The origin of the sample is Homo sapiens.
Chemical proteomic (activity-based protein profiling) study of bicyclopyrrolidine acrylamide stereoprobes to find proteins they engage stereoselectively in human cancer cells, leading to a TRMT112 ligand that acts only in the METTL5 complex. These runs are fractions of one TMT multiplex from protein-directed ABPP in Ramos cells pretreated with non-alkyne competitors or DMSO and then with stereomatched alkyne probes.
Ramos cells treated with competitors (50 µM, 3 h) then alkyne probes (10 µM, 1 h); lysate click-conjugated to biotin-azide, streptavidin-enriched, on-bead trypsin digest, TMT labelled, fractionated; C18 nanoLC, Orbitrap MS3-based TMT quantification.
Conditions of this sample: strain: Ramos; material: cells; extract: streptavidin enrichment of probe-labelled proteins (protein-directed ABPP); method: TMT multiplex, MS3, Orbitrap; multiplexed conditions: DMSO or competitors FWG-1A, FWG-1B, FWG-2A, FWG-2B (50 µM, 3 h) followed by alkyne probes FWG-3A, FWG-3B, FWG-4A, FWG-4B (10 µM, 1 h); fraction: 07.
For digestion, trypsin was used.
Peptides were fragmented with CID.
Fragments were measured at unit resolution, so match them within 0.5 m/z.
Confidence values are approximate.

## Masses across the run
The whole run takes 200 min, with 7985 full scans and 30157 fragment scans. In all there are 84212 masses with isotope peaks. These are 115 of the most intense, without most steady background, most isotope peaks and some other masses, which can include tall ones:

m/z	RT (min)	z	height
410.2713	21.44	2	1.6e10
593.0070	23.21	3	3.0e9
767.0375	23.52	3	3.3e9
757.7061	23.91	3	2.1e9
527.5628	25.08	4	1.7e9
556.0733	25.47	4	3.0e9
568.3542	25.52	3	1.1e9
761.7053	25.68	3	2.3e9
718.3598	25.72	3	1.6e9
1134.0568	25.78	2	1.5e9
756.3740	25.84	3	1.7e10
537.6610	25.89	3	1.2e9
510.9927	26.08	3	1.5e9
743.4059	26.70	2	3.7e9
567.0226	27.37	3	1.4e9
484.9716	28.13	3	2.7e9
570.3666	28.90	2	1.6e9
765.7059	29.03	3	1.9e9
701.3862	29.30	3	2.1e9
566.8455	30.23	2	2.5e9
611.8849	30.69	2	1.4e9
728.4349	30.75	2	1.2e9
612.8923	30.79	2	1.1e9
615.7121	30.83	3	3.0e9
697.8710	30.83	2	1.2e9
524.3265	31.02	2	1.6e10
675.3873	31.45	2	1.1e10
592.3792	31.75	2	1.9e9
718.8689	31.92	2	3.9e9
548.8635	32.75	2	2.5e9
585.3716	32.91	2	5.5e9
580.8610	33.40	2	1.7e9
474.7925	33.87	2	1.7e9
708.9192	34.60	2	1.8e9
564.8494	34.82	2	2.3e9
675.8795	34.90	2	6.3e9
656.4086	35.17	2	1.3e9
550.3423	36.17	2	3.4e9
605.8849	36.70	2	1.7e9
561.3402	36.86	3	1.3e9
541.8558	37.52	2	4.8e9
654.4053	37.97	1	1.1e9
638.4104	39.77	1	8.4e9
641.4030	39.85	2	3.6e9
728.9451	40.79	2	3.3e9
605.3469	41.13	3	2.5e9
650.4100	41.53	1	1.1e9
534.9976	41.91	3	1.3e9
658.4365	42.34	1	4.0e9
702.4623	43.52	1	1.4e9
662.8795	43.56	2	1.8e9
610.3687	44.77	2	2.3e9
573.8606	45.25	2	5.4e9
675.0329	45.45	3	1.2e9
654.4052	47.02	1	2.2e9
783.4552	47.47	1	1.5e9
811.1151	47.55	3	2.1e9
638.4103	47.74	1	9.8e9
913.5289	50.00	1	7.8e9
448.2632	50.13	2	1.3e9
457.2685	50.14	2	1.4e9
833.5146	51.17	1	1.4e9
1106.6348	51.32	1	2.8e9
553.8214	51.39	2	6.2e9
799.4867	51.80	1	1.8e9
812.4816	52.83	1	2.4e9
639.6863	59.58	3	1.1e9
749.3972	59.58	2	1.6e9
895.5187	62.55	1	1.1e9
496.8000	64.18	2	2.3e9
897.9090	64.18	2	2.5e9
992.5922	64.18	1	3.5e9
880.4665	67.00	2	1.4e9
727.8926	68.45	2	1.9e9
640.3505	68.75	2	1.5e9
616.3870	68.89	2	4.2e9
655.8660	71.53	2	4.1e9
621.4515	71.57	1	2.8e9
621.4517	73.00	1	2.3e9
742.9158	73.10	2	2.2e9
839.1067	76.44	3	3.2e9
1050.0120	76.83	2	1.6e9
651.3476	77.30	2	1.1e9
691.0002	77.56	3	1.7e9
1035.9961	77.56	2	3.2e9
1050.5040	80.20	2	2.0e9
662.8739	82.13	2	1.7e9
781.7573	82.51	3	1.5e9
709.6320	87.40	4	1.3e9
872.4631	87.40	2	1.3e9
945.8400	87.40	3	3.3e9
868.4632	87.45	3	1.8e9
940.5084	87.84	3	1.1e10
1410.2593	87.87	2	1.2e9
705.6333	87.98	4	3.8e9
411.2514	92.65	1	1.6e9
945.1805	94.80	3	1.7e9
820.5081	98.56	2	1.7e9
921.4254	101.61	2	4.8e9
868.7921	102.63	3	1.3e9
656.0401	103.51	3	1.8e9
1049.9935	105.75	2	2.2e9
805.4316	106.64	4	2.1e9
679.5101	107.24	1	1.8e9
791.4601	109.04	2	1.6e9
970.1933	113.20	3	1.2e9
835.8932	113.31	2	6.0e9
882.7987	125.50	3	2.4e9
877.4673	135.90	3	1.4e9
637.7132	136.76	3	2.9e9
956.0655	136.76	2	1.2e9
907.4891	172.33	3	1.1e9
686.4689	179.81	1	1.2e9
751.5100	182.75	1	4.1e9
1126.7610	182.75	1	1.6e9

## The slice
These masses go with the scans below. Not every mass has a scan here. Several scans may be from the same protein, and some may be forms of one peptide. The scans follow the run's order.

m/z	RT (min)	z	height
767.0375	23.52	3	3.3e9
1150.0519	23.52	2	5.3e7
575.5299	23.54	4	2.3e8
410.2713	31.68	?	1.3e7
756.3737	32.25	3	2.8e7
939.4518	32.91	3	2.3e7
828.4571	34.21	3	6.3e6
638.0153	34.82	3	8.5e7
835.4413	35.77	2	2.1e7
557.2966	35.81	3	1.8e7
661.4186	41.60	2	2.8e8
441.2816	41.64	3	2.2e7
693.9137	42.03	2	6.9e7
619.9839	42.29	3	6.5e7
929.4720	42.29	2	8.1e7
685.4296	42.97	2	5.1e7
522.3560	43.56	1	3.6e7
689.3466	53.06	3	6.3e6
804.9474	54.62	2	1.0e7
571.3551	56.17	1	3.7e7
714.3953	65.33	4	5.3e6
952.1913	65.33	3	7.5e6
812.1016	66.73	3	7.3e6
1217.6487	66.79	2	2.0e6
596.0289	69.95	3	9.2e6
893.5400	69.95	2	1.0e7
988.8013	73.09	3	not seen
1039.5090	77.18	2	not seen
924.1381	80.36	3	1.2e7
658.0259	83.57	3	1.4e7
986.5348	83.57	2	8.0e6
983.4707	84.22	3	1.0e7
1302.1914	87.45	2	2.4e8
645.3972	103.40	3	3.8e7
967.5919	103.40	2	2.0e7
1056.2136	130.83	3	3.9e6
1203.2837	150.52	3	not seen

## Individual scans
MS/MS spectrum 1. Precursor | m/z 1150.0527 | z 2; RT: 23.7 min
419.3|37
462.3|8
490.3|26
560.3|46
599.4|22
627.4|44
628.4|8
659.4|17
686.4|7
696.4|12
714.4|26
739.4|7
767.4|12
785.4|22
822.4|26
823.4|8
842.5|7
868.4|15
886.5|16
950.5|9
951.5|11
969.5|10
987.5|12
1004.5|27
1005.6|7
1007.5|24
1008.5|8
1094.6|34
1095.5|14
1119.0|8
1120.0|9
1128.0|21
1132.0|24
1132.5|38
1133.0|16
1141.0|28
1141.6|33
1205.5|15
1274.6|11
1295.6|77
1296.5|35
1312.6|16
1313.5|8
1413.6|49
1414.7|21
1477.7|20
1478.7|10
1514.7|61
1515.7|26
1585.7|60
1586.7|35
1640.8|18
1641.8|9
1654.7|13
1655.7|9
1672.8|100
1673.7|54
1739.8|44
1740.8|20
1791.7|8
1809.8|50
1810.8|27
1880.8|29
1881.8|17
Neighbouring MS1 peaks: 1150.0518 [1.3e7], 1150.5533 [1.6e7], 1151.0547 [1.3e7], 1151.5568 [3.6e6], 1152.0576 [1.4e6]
ID: [+304.2071]-NAHSATTW[+31.9898]SGQYVGGAEAR
P(correct): 0.90
Protein: Streptavidin (P22629, Streptomyces avidinii), a common contaminant
Fragment assignments:
b1: 419.3
a2: 462.3
b2: 490.3
y6: 560.3
a3: 599.4
b3: 627.4
b3 isotope: 628.4
y7: 659.4
a4: 686.4
b4-H2O: 696.4
b4: 714.4
b11++: 739.4
b5-H2O: 767.4
b5: 785.4
y8: 822.4
y8 isotope: 823.4
b6-H2O: 868.4
b6: 886.5
y9: 950.5
b7-H2O: 969.5
b7: 987.5
y10: 1007.5
y10 isotope: 1008.5
y11: 1094.6
y11 isotope: 1095.5
precursor-H2O++: 1141.0
b8: 1205.5
b9-H2O: 1274.6
y12-NH3: 1295.6
y12-NH3 isotope: 1296.5
y12: 1312.6
y12 isotope: 1313.5
y13: 1413.6
y13 isotope: 1414.7
b11: 1477.7
b11 isotope: 1478.7
y14: 1514.7
y14 isotope: 1515.7
y15: 1585.7
y15 isotope: 1586.7
b12: 1640.8
b12 isotope: 1641.8
y16-H2O: 1654.7
y16: 1672.8
y16 isotope: 1673.7
b13: 1739.8
b13 isotope: 1740.8
y17-H2O: 1791.7
y17: 1809.8
y17 isotope: 1810.8
y18: 1880.8
y18 isotope: 1881.8

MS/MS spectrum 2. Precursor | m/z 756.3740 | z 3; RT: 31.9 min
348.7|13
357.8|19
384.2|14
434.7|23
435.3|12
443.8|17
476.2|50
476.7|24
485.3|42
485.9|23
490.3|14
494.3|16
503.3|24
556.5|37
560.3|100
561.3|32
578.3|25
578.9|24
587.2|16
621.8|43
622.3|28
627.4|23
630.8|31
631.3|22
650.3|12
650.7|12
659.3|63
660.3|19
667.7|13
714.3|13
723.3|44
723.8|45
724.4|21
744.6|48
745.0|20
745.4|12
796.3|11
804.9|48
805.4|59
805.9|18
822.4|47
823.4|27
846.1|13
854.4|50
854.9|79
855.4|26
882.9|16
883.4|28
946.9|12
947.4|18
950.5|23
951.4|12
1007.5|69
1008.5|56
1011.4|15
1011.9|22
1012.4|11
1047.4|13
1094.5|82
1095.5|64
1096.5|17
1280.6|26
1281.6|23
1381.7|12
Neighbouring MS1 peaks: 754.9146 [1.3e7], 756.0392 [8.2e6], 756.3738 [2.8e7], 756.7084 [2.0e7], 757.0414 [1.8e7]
Against scan 1, the neutral mass is about 31.99 Da lighter. The peaks in common include that scan's b3, b4, y6, y7, y8, y9, y10 and y11. Shifted by that mass, divided by the ion's charge: scan 1's b11++ to 723.8, y12 to 1280.6, y13 to 1381.7.
ID: [+304.2071]-NAHSATTWSGQYVGGAEAR
P(correct): 0.99
Protein: Streptavidin (P22629, Streptomyces avidinii), a common contaminant
Fragment assignments:
b4++: 357.8
b6++: 443.8
y9++: 476.2
y5-H2O or b7-H2O++: 485.3
b2: 490.3
b7++: 494.3
y5: 503.3
y6: 560.3
y6 isotope: 561.3
b8++ or y17-H2O+++: 587.2
b9-H2O++: 621.8
b3: 627.4
b9++: 630.8
b10-H2O++: 650.3
y7: 659.3
y7 isotope: 660.3
b4: 714.3
b11++: 723.8
b12++: 804.9
y8: 822.4
y8 isotope: 823.4
b13++: 854.9
b14++: 883.4
b16++: 946.9
y9: 950.5
y9 isotope: 951.4
y10: 1007.5
y10 isotope: 1008.5
b17++: 1011.4
b18++: 1047.4
y11: 1094.5
y11 isotope: 1095.5
y12: 1280.6
y12 isotope: 1281.6
y13: 1381.7

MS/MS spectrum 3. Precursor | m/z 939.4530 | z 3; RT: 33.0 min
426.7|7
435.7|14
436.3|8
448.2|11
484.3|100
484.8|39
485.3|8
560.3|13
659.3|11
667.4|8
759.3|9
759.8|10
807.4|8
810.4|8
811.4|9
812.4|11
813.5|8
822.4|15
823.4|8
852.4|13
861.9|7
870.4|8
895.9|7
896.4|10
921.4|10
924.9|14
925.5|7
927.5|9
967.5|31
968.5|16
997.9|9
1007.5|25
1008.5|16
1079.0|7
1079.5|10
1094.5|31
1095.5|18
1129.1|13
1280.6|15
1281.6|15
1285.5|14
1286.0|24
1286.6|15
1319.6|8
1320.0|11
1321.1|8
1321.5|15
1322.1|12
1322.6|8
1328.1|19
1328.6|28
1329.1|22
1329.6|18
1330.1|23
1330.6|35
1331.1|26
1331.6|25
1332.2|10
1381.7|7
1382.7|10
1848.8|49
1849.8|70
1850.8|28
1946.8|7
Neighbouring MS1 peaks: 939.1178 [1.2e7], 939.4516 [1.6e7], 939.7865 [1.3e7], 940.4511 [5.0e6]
ID: [+304.2071]-NNYRN[+0.9840]AHSATTWSGQYVGGAEAR as its M+1 isotope
P(correct): 0.90
Protein: Streptavidin (P22629, Streptomyces avidinii), a common contaminant
Fragment assignments:
b4++: 426.7
b5++: 484.3
y6: 560.3
y7: 659.3
b9++: 667.4
b11-H2O++: 759.3
y8: 822.4
y8 isotope: 823.4
b4 or b12-H2O++: 852.4
b12++: 861.9
b13-H2O++: 895.9
b5: 967.5
b5 isotope: 968.5
b15++: 997.9
y10: 1007.5
y10 isotope: 1008.5
b16++: 1079.5
y11: 1094.5
y11 isotope: 1095.5
y12: 1280.6
b21++: 1286.0
b22++: 1321.5
y13: 1381.7
y18: 1848.8
y19-NH3: 1946.8

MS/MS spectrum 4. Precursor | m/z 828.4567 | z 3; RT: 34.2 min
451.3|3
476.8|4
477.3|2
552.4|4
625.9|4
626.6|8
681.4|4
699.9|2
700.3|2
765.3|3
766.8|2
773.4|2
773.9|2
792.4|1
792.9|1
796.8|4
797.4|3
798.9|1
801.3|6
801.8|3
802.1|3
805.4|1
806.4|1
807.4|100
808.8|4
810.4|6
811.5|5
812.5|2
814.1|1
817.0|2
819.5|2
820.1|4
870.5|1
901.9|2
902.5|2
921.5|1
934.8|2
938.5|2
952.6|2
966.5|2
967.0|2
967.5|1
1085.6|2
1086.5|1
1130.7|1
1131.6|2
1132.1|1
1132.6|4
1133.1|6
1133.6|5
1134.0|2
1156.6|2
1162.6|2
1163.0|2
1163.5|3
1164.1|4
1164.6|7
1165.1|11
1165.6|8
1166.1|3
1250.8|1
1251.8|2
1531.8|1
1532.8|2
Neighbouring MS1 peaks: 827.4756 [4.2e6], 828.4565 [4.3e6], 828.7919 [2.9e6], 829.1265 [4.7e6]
ID: [+304.2071]-NTK[+304.2071]PM[+15.9949]TTFQEETK[+304.2071]
P(correct): 0.90
Protein: Mitochondrial nucleoid-associated protein 1 (MTNAP1, Q9BSJ5)
Fragment assignments:
y1: 451.3
b3++: 476.8
y2: 552.4
y3: 681.4
y4: 810.4
y5: 938.5
b3: 952.6
y6: 1085.6
y6 isotope: 1086.5

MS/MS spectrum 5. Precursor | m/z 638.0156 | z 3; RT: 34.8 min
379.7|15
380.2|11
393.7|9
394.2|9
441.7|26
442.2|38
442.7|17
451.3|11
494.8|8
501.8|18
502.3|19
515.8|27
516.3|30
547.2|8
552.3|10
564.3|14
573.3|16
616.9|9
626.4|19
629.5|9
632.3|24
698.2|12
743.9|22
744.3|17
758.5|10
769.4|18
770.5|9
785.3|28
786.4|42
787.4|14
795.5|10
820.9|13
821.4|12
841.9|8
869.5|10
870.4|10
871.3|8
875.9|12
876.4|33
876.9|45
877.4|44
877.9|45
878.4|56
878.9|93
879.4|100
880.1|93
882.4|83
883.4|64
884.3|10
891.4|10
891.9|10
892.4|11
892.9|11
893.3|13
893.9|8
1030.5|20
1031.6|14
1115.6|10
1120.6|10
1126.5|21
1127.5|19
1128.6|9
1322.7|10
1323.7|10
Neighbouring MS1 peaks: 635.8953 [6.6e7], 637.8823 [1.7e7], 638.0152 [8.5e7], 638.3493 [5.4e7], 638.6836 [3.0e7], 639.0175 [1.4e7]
ID: [+304.2071]-REPVPFPSGSAGPGPR
P(correct): 0.99
Protein: Methyl-CpG-binding domain protein 2 (MBD2, Q9UBB5)
Fragment assignments:
y10++: 441.7
b6++ or y11++: 515.8
b2-NH3: 573.3
y8: 698.2
b12++: 743.9
b4-NH3: 769.4
b4-NH3 isotope: 770.5
y9: 785.3
b4: 786.4
b4 isotope: 787.4
b14++: 820.9
b15++: 869.5
y10: 882.4
b6: 1030.5
b6 isotope: 1031.6
y12: 1126.5
y14: 1322.7
y14 isotope: 1323.7

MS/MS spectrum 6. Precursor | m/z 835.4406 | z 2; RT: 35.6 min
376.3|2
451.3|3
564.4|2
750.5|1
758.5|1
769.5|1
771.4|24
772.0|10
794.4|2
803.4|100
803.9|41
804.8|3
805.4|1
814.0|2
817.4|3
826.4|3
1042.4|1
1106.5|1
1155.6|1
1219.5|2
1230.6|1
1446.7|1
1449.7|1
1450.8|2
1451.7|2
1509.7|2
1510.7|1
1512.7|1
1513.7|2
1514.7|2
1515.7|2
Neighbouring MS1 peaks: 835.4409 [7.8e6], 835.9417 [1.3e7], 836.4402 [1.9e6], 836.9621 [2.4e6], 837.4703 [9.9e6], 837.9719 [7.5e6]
ID: [+304.2071]-AM[+15.9949]M[+15.9949]YSGELK[+304.2071]
P(correct): 0.85
Lower-ranked matches: [+304.2071]-SM[+15.9949]MYSGELK[+304.2071] (0.05)
Protein: Inosine-5'-monophosphate dehydrogenase 2 (IMPDH2, P12268)
Fragment assignments, assuming the first:
b1: 376.3
y1: 451.3
y2: 564.4
precursor-H2O++: 826.4
b7: 1106.5
b8: 1219.5

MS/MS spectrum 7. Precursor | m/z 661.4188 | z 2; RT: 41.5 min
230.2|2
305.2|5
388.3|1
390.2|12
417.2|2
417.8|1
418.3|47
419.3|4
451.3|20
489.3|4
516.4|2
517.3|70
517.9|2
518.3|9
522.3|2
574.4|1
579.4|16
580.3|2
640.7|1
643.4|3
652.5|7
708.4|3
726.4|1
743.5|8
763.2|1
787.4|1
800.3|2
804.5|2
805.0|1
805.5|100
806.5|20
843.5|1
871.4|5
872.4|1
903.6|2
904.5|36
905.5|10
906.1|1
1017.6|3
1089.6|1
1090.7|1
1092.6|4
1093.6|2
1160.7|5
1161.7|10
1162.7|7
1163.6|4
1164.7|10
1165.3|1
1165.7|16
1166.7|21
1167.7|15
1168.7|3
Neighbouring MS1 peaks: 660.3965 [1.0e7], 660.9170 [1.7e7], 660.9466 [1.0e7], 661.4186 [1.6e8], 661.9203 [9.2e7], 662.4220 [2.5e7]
ID: [+304.2071]-IVPEGAK[+304.2071]
P(correct): 0.99
Protein: Interferon regulatory factor 4 (IRF4, Q15306)
Fragment assignments:
a1: 390.2
b1: 418.3
b1 isotope: 419.3
y1: 451.3
a2: 489.3
b2: 517.3
y2: 522.3
y3: 579.4
y3 isotope: 580.3
precursor-H2O++: 652.5
y4: 708.4
b4: 743.5
b5: 800.3
y5: 805.5
y5 isotope: 806.5
b6: 871.4
b6 isotope: 872.4
y6: 904.5
y6 isotope: 905.5

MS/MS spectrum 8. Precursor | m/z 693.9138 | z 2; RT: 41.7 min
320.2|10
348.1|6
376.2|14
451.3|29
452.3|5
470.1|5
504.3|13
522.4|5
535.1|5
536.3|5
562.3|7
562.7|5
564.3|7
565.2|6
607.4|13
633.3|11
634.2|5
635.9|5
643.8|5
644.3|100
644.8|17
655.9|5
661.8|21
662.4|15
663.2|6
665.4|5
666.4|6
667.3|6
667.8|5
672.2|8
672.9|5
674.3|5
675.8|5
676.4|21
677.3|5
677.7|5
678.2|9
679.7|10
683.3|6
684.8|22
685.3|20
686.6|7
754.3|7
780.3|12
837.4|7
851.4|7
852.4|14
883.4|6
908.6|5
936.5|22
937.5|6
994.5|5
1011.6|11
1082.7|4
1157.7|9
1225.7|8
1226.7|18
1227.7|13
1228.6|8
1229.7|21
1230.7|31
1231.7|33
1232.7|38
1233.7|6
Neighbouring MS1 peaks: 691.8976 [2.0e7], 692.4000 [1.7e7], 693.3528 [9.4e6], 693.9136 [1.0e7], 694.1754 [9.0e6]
ID: [+304.2071]-AQEFGVK[+304.2071]
P(correct): 0.99
Protein: Regulation of nuclear pre-mRNA domain-containing protein 2 (RPRD2, Q5VT52)
Fragment assignments:
a1: 348.1
b1: 376.2
y1: 451.3
y1 isotope: 452.3
b2: 504.3
y3: 607.4
b3: 633.3
b3 isotope: 634.2
precursor-H2O++: 684.8
b4: 780.3
b5: 837.4
y5: 883.4
b6: 936.5
b6 isotope: 937.5
y6-NH3: 994.5
y6: 1011.6

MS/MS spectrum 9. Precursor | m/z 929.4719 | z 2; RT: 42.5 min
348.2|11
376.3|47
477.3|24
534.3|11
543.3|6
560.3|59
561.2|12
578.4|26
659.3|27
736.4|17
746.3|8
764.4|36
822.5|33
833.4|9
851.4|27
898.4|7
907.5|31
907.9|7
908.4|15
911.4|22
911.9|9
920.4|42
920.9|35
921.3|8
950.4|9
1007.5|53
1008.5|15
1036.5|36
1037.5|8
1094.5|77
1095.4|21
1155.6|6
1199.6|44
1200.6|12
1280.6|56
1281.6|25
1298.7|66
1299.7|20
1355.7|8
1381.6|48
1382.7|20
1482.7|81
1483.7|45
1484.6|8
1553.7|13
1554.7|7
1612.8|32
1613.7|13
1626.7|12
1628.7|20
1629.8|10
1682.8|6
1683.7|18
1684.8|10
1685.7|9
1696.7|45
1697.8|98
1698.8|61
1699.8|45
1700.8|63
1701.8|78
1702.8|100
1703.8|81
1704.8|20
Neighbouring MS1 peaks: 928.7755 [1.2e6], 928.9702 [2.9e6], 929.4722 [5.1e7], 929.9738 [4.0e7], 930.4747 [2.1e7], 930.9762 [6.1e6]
Compared with scan 2, this peptide measures about 409.17 Da lighter. Recurring here: that scan's y6, y7, y8, y9, y10, y11, y12 and y13.
ID: [+304.2071]-ATTWSGQYVGGAEAR
P(correct): 0.99
Protein: Streptavidin (P22629, Streptomyces avidinii), a common contaminant
Fragment assignments:
a1: 348.2
b1: 376.3
b2: 477.3
y6-NH3: 543.3
y6: 560.3
y6 isotope: 561.2
b3: 578.4
y7: 659.3
a4: 736.4
b4-H2O: 746.3
b4: 764.4
y8: 822.5
b5-H2O: 833.4
b5: 851.4
b6: 908.4
precursor-H2O++: 920.4
y9: 950.4
y10: 1007.5
y10 isotope: 1008.5
b7: 1036.5
b7 isotope: 1037.5
y11: 1094.5
y11 isotope: 1095.4
b8: 1199.6
b8 isotope: 1200.6
y12: 1280.6
b9: 1298.7
b9 isotope: 1299.7
b10: 1355.7
y13: 1381.6
y13 isotope: 1382.7
y14: 1482.7
b13: 1612.8
b13 isotope: 1613.7
b14: 1683.7
b14 isotope: 1684.8

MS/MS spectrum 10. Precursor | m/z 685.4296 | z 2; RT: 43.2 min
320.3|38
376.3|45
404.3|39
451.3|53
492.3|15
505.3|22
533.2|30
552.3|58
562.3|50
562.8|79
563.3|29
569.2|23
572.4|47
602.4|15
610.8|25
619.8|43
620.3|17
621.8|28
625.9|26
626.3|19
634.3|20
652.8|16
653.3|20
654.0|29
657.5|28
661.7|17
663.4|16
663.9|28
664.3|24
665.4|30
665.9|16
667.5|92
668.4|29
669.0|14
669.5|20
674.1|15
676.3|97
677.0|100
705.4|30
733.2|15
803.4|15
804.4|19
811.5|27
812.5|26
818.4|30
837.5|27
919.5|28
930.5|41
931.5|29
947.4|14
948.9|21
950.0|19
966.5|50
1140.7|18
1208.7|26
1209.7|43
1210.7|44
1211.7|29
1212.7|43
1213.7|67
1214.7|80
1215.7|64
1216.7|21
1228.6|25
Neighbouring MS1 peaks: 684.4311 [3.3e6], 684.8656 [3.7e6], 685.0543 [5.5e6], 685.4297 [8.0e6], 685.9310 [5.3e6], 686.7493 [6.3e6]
ID: [+304.2071]-VETAITK[+304.2071]
P(correct): 0.99
Protein: WD repeat-containing protein 43 (WDR43, Q15061)
Fragment assignments:
a1: 376.3
b1: 404.3
y1: 451.3
a2: 505.3
b2: 533.2
y2: 552.3
b3: 634.3
y3: 665.4
precursor-H2O++: 676.3
b4: 705.4
b5: 818.4
y5: 837.5
b6: 919.5
y6: 966.5

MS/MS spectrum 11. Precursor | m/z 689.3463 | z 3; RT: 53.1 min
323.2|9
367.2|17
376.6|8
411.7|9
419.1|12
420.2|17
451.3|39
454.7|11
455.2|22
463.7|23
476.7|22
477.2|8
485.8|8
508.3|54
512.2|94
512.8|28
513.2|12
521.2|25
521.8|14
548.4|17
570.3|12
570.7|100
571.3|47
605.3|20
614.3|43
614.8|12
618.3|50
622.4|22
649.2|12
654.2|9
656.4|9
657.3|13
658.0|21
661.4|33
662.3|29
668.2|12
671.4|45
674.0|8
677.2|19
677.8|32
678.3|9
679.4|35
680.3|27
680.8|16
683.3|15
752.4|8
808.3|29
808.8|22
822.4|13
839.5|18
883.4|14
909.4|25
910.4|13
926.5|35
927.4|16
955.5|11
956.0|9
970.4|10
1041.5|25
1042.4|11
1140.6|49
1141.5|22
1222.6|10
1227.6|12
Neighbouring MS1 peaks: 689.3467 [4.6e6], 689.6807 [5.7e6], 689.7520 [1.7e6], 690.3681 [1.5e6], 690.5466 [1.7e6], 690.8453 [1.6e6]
ID: [+304.2071]-GGEFGMSAVSC[+57.0215]GNGK[+304.2071]
P(correct): 0.99
Protein: Interferon regulatory factor 4 (IRF4, Q15306)
Fragment assignments:
y5++: 420.2
y1: 451.3
y6++: 463.7
b7-H2O++: 476.7
b7++: 485.8
y2: 508.3
b8-H2O++: 512.2
b8++: 521.2
b9++: 570.7
y3-NH3 or b10-H2O++: 605.3
b10++: 614.3
y3: 622.4
y10++: 658.0
y4-H2O: 661.4
y4: 679.4
b5: 752.4
b14++: 808.3
y5-NH3: 822.4
y5: 839.5
b6: 883.4
y6: 926.5
y6 isotope: 927.4
b7: 970.4
b8: 1041.5
b8 isotope: 1042.4
b9: 1140.6
b9 isotope: 1141.5
b10: 1227.6

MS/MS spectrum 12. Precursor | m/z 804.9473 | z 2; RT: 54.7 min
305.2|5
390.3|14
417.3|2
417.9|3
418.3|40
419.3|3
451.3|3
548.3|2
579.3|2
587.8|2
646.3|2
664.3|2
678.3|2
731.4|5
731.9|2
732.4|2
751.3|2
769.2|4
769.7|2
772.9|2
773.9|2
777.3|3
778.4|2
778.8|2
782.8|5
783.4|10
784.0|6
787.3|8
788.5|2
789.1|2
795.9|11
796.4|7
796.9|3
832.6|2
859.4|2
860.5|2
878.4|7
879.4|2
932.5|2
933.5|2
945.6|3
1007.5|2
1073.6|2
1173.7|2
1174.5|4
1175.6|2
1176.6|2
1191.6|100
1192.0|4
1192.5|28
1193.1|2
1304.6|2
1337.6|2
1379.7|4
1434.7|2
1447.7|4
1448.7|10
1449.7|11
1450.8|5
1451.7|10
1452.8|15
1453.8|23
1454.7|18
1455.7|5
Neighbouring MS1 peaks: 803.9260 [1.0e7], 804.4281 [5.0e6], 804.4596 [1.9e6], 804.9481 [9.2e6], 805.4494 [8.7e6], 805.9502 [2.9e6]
ID: [+304.2071]-LPSETIQTYPR
P(correct): 0.99
Protein: Lysine-rich coiled-coil protein 1 (KRCC1, Q9NPI7)
Fragment assignments:
a1: 390.3
b1: 418.3
b1 isotope: 419.3
y5-H2O: 646.3
y5: 664.3
b4: 731.4
y6: 777.3
precursor-H2O++: 795.9
y7-H2O: 860.5
y7: 878.4
y7 isotope: 879.4
b6: 945.6
y8: 1007.5
b7: 1073.6
y10-H2O: 1173.7
y10: 1191.6
b9: 1337.6

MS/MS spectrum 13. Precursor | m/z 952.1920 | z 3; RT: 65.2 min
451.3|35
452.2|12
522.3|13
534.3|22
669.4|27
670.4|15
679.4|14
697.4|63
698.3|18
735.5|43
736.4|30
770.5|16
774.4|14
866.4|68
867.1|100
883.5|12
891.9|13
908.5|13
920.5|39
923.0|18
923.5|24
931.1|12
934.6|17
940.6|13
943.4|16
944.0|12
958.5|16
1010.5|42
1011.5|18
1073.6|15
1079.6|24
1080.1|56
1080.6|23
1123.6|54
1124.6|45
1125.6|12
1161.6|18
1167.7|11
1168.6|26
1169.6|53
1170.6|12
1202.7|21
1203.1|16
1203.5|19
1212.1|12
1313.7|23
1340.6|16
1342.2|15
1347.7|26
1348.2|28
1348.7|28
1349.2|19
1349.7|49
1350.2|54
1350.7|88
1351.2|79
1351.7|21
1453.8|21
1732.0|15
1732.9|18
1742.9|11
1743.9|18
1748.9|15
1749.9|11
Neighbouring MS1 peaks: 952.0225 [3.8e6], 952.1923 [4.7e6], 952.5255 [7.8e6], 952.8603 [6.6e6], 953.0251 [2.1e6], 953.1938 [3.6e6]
ID: [+304.2071]-GATYPSEIPK[+304.2071]EDSTTFAK[+304.2071]
P(correct): 0.99
Protein: Isoform 3 of LIM domain only protein 7 (LMO7, Q8WWI1-3) (or a close relative)
Fragment assignments:
y1: 451.3
y1 isotope: 452.2
y2: 522.3
b3: 534.3
y3: 669.4
y3 isotope: 670.4
b4-H2O: 679.4
b4: 697.4
b4 isotope: 698.3
y4: 770.5
y10++: 866.4
b11++: 891.9
y11++: 923.5
y6: 958.5
b7: 1010.5
b7 isotope: 1011.5
y7: 1073.6
y14++: 1080.1
b8: 1123.6
b8 isotope: 1124.6
y15++: 1161.6
y16++: 1212.1
y10: 1732.0
y10 isotope: 1732.9

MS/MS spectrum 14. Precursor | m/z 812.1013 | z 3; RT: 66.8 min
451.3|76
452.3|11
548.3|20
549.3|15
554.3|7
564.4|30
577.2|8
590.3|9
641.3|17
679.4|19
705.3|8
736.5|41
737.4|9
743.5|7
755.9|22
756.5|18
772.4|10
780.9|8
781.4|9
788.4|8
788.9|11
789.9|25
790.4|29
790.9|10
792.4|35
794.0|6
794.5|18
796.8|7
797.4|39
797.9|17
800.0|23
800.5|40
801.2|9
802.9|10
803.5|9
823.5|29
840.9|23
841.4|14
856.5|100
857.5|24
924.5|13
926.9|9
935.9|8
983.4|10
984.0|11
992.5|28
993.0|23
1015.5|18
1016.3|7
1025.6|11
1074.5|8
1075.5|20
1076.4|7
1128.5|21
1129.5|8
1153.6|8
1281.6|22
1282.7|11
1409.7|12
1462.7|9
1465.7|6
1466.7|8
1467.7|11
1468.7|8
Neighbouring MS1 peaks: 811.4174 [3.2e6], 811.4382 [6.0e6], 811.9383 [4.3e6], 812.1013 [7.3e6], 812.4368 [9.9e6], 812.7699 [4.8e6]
ID: [+304.2071]-YSSTLPNDVQTTSGDLK[+304.2071]
P(correct): 0.99
Protein: Mitochondrial nucleoid-associated protein 1 (MTNAP1, Q9BSJ5)
Fragment assignments:
y1: 451.3
y1 isotope: 452.3
y2: 564.4
y8++: 577.2
b9++: 641.3
y3: 679.4
b10++: 705.3
y4: 736.5
y4 isotope: 737.4
b4: 743.5
b11++: 755.9
y12-H2O++: 780.9
y12++: 789.9
b12-H2O++: 797.4
y5: 823.5
b13-H2O++: 840.9
b5: 856.5
b5 isotope: 857.5
y6: 924.5
b15-H2O++: 926.9
b15++: 935.9
b16++: 992.5
y7: 1025.6
y8: 1153.6
b9: 1281.6
b9 isotope: 1282.7
b10: 1409.7

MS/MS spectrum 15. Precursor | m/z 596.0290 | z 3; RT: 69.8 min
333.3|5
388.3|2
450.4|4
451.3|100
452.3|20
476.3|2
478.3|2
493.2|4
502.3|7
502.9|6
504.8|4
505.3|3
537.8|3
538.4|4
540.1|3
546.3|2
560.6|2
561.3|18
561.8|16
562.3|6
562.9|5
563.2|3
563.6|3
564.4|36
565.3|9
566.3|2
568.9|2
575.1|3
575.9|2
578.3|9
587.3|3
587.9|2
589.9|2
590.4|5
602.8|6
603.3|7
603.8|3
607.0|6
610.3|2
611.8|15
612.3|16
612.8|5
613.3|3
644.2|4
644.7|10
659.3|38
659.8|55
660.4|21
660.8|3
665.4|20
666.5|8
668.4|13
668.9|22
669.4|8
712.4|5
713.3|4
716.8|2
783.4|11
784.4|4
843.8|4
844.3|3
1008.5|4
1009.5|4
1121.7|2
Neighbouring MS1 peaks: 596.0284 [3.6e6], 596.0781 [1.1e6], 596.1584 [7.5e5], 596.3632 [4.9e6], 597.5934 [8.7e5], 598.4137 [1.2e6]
ID: REDLVVAPAGITLK[+304.2071]
P(correct): 0.99
Protein: Inosine-5'-monophosphate dehydrogenase 2 (IMPDH2, P12268)
Fragment assignments:
y1: 451.3
y1 isotope: 452.3
y7++: 502.3
b10++: 504.8
y8++: 537.8
y2-H2O: 546.3
b11++: 561.3
y2: 564.4
y2 isotope: 565.3
y9-H2O++: 578.3
b12++: 612.3
b13-H2O++: 659.3
y3: 665.4
y3 isotope: 666.5
b13++: 668.9
b6: 712.4
b7: 783.4
b7 isotope: 784.4
b10: 1008.5
b11: 1121.7

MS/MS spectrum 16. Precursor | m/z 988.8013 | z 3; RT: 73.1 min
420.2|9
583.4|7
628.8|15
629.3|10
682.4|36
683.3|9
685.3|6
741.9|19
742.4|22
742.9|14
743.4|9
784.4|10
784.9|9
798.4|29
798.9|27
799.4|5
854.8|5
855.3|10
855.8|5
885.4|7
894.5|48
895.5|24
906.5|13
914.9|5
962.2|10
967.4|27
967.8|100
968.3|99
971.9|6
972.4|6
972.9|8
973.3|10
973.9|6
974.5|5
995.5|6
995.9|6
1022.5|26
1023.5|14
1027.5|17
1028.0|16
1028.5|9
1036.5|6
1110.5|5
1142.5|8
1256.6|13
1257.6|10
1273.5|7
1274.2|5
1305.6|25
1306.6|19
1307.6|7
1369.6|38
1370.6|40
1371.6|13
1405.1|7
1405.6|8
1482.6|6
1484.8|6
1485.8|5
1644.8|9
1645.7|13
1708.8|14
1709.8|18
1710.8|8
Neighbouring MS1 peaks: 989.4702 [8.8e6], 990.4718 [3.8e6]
ID: [+304.2071]-DYVPDQPHPEIPYQC[+57.0215]PM[+15.9949]TFGPR
P(correct): 0.90
Protein: Interferon regulatory factor 4 (IRF4, Q15306)
Fragment assignments:
b1: 420.2
b2: 583.4
b8++: 628.8
b3: 682.4
b3 isotope: 683.3
y11++: 685.3
y12++ or b10++: 741.9
b11++: 798.4
y14++: 855.3
b5: 894.5
b5 isotope: 895.5
y16++: 971.9
b6: 1022.5
b6 isotope: 1023.5
y17-NH3++ or y17-H2O++: 1027.5
y17++: 1036.5
b8: 1256.6
b8 isotope: 1257.6
y11: 1369.6
y11 isotope: 1370.6
y14: 1708.8
y14 isotope: 1709.8

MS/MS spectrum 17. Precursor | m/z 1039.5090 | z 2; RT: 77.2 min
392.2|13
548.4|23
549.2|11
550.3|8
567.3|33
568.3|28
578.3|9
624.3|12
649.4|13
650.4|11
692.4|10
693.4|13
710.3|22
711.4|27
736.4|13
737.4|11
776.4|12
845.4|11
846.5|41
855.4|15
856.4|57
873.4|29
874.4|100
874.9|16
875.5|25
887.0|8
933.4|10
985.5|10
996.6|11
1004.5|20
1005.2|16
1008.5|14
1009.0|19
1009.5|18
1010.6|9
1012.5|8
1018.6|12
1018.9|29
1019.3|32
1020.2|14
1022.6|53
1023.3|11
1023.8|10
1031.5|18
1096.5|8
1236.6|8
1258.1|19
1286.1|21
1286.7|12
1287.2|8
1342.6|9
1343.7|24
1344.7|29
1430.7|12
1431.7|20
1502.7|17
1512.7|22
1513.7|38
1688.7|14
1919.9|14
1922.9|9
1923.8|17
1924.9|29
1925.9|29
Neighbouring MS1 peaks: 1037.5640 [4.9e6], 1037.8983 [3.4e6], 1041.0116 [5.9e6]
ID: [+304.2071]-SWASPVYTEADGTFSR
P(correct): 0.90
Protein: Isoform 3 of LIM domain only protein 7 (LMO7, Q8WWI1-3)
Fragment assignments:
b1: 392.2
y5: 567.3
b2: 578.3
b3: 649.4
b4: 736.4
y12: 1342.6

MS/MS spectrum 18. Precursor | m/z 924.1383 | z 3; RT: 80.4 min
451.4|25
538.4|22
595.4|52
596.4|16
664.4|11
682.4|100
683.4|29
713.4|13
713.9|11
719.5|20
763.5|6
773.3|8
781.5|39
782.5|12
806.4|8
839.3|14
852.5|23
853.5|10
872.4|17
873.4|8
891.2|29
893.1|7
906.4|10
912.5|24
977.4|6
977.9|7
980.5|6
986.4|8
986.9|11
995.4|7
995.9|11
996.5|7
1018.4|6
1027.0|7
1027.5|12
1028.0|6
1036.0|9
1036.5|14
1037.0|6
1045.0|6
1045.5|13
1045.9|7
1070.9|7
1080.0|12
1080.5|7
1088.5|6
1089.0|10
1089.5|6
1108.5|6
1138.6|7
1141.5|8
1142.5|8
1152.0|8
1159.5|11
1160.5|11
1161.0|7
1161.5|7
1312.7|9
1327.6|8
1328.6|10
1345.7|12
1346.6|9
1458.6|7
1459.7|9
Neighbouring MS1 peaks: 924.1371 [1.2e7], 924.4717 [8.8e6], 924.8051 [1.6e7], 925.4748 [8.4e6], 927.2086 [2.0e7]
ID: YEHDDIVSTVSVLSSGTQAVSGSK[+304.2071]
P(correct): 0.99
Protein: Methylosome protein WDR77 (WDR77, Q9BQA1)
Fragment assignments:
y1: 451.4
y2: 538.4
y3: 595.4
y3 isotope: 596.4
y4-H2O or b12-H2O++: 664.4
y4: 682.4
y4 isotope: 683.4
y12++: 713.4
b6: 773.3
y5: 781.5
y5 isotope: 782.5
y14++: 806.4
y6: 852.5
y6 isotope: 853.5
b7: 872.4
b7 isotope: 873.4
y16++: 906.4
y7: 980.5
b19-H2O++: 986.4
b19++: 995.9
b20++: 1045.5
b21++: 1089.0
y9: 1138.6
b10-H2O: 1141.5
b10: 1159.5
b23++: 1160.5
y11: 1312.7
b12-H2O: 1327.6
b12: 1345.7
b12 isotope: 1346.6
b13: 1458.6

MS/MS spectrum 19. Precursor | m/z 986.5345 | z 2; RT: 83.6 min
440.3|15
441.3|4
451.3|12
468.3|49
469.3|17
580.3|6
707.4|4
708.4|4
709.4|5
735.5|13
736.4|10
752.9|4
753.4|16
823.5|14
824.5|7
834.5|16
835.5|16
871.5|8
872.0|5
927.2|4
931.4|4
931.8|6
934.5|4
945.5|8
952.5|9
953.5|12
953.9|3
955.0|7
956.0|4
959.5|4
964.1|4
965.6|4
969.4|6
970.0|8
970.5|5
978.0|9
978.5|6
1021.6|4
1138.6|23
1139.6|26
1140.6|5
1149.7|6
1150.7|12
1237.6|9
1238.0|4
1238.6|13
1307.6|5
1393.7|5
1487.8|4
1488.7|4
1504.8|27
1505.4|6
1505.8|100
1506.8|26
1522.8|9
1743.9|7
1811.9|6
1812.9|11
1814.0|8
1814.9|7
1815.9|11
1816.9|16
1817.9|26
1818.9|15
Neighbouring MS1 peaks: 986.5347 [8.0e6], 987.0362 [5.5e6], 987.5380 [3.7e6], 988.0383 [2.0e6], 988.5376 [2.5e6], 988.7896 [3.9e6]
ID: [+304.2071]-YPGLVWENEEK[+304.2071]
P(correct): 0.99
Protein: Interferon regulatory factor 4 (IRF4, Q15306)
Fragment assignments:
a1: 440.3
y1: 451.3
b1: 468.3
b1 isotope: 469.3
y2: 580.3
a4: 707.4
y3: 709.4
b4: 735.5
y10++: 752.9
y4: 823.5
y4 isotope: 824.5
b5: 834.5
y5-H2O: 934.5
y5: 952.5
y6: 1138.6
b7: 1149.7
y7: 1237.6
y10-NH3: 1487.8
y10-NH3 isotope: 1488.7
y10: 1504.8

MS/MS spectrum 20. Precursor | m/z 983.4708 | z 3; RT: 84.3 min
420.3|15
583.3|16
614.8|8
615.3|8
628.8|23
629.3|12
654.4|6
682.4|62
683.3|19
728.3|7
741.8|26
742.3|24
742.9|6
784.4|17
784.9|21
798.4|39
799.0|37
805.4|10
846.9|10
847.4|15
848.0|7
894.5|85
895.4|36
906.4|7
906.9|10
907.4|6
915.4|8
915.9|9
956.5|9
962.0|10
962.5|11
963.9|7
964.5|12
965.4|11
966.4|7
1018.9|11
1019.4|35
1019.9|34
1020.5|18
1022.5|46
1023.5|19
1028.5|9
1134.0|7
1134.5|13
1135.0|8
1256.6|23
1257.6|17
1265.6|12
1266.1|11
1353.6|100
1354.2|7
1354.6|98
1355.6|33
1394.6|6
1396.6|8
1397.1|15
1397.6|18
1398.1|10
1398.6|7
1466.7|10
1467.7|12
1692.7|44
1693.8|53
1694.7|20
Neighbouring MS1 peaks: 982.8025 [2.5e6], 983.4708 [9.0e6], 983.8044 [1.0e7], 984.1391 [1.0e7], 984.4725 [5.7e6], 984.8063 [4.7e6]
Against scan 16, the neutral mass is about 15.99 Da lighter. Recurring here: scan 16's b1, b2, b3, b5 and b6. Shifted by that mass, divided by the ion's charge: that scan's y11 to 1353.6, y14 to 1692.7, y16++ to 963.9.
ID: [+304.2071]-DYVPDQPHPEIPYQC[+57.0215]PMTFGPR
P(correct): 0.99
Protein: Interferon regulatory factor 4 (IRF4, Q15306)
Fragment assignments:
b1: 420.3
b2: 583.3
b8++ or y10++: 628.8
a3: 654.4
b3: 682.4
b3 isotope: 683.3
b10++: 741.8
y13++ or b11++: 798.4
y7: 805.4
y14++ or b12++: 846.9
b5: 894.5
b5 isotope: 895.4
y15-H2O++: 906.4
y15++: 915.4
y16++: 963.9
y8: 965.4
y8 isotope: 966.4
y17-H2O++: 1018.9
b6: 1022.5
b6 isotope: 1023.5
y19++: 1134.5
b8 or y10: 1256.6
y21++: 1265.6
y11: 1353.6
y12: 1466.7
y12 isotope: 1467.7
y14: 1692.7
y14 isotope: 1693.8

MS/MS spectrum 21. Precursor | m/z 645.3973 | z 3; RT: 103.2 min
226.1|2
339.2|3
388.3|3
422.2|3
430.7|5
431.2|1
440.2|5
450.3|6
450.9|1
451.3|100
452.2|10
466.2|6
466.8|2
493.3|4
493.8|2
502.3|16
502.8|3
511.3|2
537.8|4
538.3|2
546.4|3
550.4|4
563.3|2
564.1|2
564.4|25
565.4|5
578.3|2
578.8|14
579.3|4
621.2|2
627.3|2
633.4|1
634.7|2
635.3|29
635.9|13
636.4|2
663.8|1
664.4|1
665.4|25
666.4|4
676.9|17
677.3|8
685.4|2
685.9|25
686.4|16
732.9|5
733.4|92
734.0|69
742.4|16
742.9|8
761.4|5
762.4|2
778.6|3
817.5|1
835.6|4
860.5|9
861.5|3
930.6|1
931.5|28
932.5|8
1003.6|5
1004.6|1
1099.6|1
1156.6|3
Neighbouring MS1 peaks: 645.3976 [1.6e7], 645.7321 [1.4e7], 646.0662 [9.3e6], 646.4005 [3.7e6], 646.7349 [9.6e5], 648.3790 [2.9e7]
Against scan 15, this peptide measures about 148.10 Da heavier. Recurring here: scan 15's y1, y2, y3, y7++ and y8++. Shifted by that mass, divided by the ion's charge: that scan's b6 to 860.5 (b5 here), b7 to 931.5 (b6 here), b10 to 1156.6 (b9 here), b11++ to 635.3 (b10++ here), b12++ to 685.9 (b11++ here).
ID: [+304.2071]-EDLVVAPAGITLK[+304.2071]
P(correct): 0.99
Protein: Inosine-5'-monophosphate dehydrogenase 2 (IMPDH2, P12268)
Fragment assignments:
y1: 451.3
y1 isotope: 452.2
b6++: 466.2
y7-H2O++: 493.3
y7++: 502.3
y8++: 537.8
y2-H2O: 546.4
b8++: 550.4
y2: 564.4
y2 isotope: 565.4
b10++: 635.3
y3: 665.4
y3 isotope: 666.4
b11-H2O++: 676.9
b11++: 685.9
b12-H2O++ or a4: 733.4
b12++: 742.9
b4: 761.4
b4 isotope: 762.4
y4: 778.6
y5: 835.6
b5: 860.5
b5 isotope: 861.5
b6: 931.5
b6 isotope: 932.5
y7: 1003.6
y7 isotope: 1004.6
b8: 1099.6
b9: 1156.6

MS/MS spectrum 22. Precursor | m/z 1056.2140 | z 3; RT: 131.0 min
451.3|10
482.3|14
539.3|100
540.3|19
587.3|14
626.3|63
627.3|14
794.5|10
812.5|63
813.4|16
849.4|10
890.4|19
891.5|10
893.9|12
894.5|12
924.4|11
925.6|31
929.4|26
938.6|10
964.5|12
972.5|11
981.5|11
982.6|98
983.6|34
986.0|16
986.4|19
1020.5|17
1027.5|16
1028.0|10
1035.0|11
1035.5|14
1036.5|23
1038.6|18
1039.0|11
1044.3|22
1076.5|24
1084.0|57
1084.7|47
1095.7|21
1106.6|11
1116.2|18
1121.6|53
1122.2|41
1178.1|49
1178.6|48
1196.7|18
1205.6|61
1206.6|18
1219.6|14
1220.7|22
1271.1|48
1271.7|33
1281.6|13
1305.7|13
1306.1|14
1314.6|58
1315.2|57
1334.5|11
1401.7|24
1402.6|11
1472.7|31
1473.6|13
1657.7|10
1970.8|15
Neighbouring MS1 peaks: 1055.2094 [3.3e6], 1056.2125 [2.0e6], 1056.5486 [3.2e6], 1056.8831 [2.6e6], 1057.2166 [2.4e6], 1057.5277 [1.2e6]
ID: [+304.2071]-ASSDGPAGEEPVAGQEALTLGLWSGPLPR
P(correct): 0.99
Protein: Ribonucleases P/MRP protein subunit POP1 (POP1, Q99575)
Fragment assignments:
y4: 482.3
y5: 539.3
y5 isotope: 540.3
y6: 626.3
y6 isotope: 627.3
y7-H2O: 794.5
y7: 812.5
y7 isotope: 813.4
b7: 890.4
b7 isotope: 891.5
b16++: 893.9
y8: 925.6
b17++ or b8-H2O: 929.4
y9-H2O: 964.5
y19++: 981.5
y9: 982.6
y9 isotope: 983.6
b18++: 986.4
b19-H2O++: 1027.5
b19++: 1036.5
b9: 1076.5
b20-H2O++: 1084.0
y10: 1095.7
b21++: 1121.6
b22++: 1178.1
y11: 1196.7
b10: 1205.6
b10 isotope: 1206.6
b23++: 1271.1
b24-H2O++: 1305.7
b24++: 1314.6
b12: 1401.7
b12 isotope: 1402.6
b13: 1472.7
b13 isotope: 1473.6
b15: 1657.7
b18: 1970.8

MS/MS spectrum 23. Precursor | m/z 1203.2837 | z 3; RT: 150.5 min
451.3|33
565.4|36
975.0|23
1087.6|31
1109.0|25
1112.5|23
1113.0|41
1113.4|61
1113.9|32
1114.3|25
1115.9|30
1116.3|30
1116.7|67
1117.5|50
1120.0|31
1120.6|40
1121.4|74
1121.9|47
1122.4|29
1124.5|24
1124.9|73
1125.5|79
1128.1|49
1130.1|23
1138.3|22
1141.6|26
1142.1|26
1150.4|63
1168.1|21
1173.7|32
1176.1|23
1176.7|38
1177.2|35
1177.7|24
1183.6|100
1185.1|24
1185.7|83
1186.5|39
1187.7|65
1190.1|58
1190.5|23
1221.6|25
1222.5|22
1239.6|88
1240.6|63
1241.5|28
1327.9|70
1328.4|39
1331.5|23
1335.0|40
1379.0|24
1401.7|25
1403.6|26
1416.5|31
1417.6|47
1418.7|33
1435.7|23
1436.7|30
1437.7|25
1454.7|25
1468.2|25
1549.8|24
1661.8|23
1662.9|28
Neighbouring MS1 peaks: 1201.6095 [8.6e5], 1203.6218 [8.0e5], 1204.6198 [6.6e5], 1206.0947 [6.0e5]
ID: [+304.2071]-EDLQTNSFPVLLTQGLESN[+0.9840]DFEM[+15.9949]LNK[+304.2071]
P(correct): 0.30
Lower-ranked matches: [+304.2071]-EDLQTNSFPVLLTQ[+0.9840]GLESNDFEM[+15.9949]LNK[+304.2071] (0.15); [+304.2071]-EDLQTN[+0.9840]SFPVLLTQGLESNDFEM[+15.9949]LNK[+304.2071] (0.15); [+304.2071]-EDLQ[+0.9840]TNSFPVLLTQGLESNDFEM[+15.9949]LNK[+304.2071] (0.10)
Protein: WD repeat-containing protein 43 (WDR43, Q15061), if the peptide is right
Fragment assignments, assuming the first:
y1: 451.3
y2: 565.4
b15++: 975.0
b18-H2O++: 1130.1
y18-H2O++: 1176.1
y18++: 1185.1
b19-H2O++: 1187.7
b8-H2O: 1221.6
b8-H2O isotope: 1222.5
b8: 1239.6
b8 isotope: 1240.6
b21++: 1327.9
y8: 1331.5
y9-NH3: 1401.7
b10: 1435.7
b12: 1661.8
b12 isotope: 1662.9

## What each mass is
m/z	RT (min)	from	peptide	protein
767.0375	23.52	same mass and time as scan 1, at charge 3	[+304.2071]-NAHSATTW[+31.9898]SGQYVGGAEAR	Streptavidin (P22629) of Streptomyces avidinii, a contaminant
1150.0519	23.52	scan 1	[+304.2071]-NAHSATTW[+31.9898]SGQYVGGAEAR	Streptavidin (P22629) of Streptomyces avidinii, a contaminant
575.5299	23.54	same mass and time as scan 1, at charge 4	[+304.2071]-NAHSATTW[+31.9898]SGQYVGGAEAR	Streptavidin (P22629) of Streptomyces avidinii, a contaminant
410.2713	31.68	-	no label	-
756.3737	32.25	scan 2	[+304.2071]-NAHSATTWSGQYVGGAEAR	Streptavidin (P22629) of Streptomyces avidinii, a contaminant
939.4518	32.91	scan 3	[+304.2071]-NNYRN[+0.9840]AHSATTWSGQYVGGAEAR as its M+1 isotope	Streptavidin (P22629) of Streptomyces avidinii, a contaminant
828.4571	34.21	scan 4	[+304.2071]-NTK[+304.2071]PM[+15.9949]TTFQEETK[+304.2071]	MTNAP1
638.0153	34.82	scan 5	[+304.2071]-REPVPFPSGSAGPGPR	MBD2
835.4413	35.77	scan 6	[+304.2071]-AM[+15.9949]M[+15.9949]YSGELK[+304.2071]	IMPDH2
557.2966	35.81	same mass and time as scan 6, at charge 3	[+304.2071]-AM[+15.9949]M[+15.9949]YSGELK[+304.2071]	IMPDH2
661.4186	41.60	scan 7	[+304.2071]-IVPEGAK[+304.2071]	IRF4
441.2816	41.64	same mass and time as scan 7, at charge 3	[+304.2071]-IVPEGAK[+304.2071]	IRF4
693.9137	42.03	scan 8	[+304.2071]-AQEFGVK[+304.2071]	RPRD2
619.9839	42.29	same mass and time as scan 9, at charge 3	[+304.2071]-ATTWSGQYVGGAEAR	Streptavidin (P22629) of Streptomyces avidinii, a contaminant
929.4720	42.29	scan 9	[+304.2071]-ATTWSGQYVGGAEAR	Streptavidin (P22629) of Streptomyces avidinii, a contaminant
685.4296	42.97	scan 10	[+304.2071]-VETAITK[+304.2071]	WDR43
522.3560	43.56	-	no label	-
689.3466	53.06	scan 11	[+304.2071]-GGEFGMSAVSC[+57.0215]GNGK[+304.2071]	IRF4
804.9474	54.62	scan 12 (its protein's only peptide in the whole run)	[+304.2071]-LPSETIQTYPR	KRCC1 (rests on one peptide)
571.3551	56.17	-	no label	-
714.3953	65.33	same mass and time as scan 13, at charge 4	[+304.2071]-GATYPSEIPK[+304.2071]EDSTTFAK[+304.2071]	LMO7 (or a close relative)
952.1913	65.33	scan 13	[+304.2071]-GATYPSEIPK[+304.2071]EDSTTFAK[+304.2071]	LMO7 (or a close relative)
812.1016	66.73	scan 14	[+304.2071]-YSSTLPNDVQTTSGDLK[+304.2071]	MTNAP1
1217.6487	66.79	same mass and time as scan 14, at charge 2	[+304.2071]-YSSTLPNDVQTTSGDLK[+304.2071]	MTNAP1
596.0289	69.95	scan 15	REDLVVAPAGITLK[+304.2071]	IMPDH2
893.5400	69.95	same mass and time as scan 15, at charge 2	REDLVVAPAGITLK[+304.2071]	IMPDH2
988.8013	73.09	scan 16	[+304.2071]-DYVPDQPHPEIPYQC[+57.0215]PM[+15.9949]TFGPR	IRF4
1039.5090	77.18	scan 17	[+304.2071]-SWASPVYTEADGTFSR	LMO7
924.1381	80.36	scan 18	YEHDDIVSTVSVLSSGTQAVSGSK[+304.2071]	WDR77
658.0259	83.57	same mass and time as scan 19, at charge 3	[+304.2071]-YPGLVWENEEK[+304.2071]	IRF4
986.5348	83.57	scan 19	[+304.2071]-YPGLVWENEEK[+304.2071]	IRF4
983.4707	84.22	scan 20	[+304.2071]-DYVPDQPHPEIPYQC[+57.0215]PMTFGPR	IRF4
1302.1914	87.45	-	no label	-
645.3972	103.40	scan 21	[+304.2071]-EDLVVAPAGITLK[+304.2071]	IMPDH2
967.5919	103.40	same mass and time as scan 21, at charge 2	[+304.2071]-EDLVVAPAGITLK[+304.2071]	IMPDH2
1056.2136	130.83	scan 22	[+304.2071]-ASSDGPAGEEPVAGQEALTLGLWSGPLPR	POP1
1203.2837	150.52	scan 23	[+304.2071]-EDLQTNSFPVLLTQGLESN[+0.9840]DFEM[+15.9949]LNK[+304.2071] (only a guess)	WDR43, if the peptide is right

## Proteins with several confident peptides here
- Scans 1, 2, 3 and 9: 3 peptides of Streptavidin (P22629, Streptomyces avidinii), a common contaminant. These scans cover residues 105-127 of its 183 residues.
- Scans 4 and 14: 2 peptides of Mitochondrial nucleoid-associated protein 1 (MTNAP1, Q9BSJ5). These scans cover residues 125-137 and 189-205 of its 609 residues.
- Scans 6, 15 and 21: 3 peptides of Inosine-5'-monophosphate dehydrogenase 2 (IMPDH2, P12268). These scans cover residues 182-195 and 481-489 of its 514 residues.
- Scans 7, 11, 16, 19 and 20: 4 peptides of Interferon regulatory factor 4 (IRF4, Q15306). These scans cover residues 9-23, 37-47, 127-133 and 180-201 of its 451 residues.
- Scans 13 and 17: 2 peptides of Isoform 3 of LIM domain only protein 7 (LMO7, Q8WWI1-3). These scans cover residues 342-357 and 501-518 of its 1349 residues. 1 of the peptides could also come from a close relative.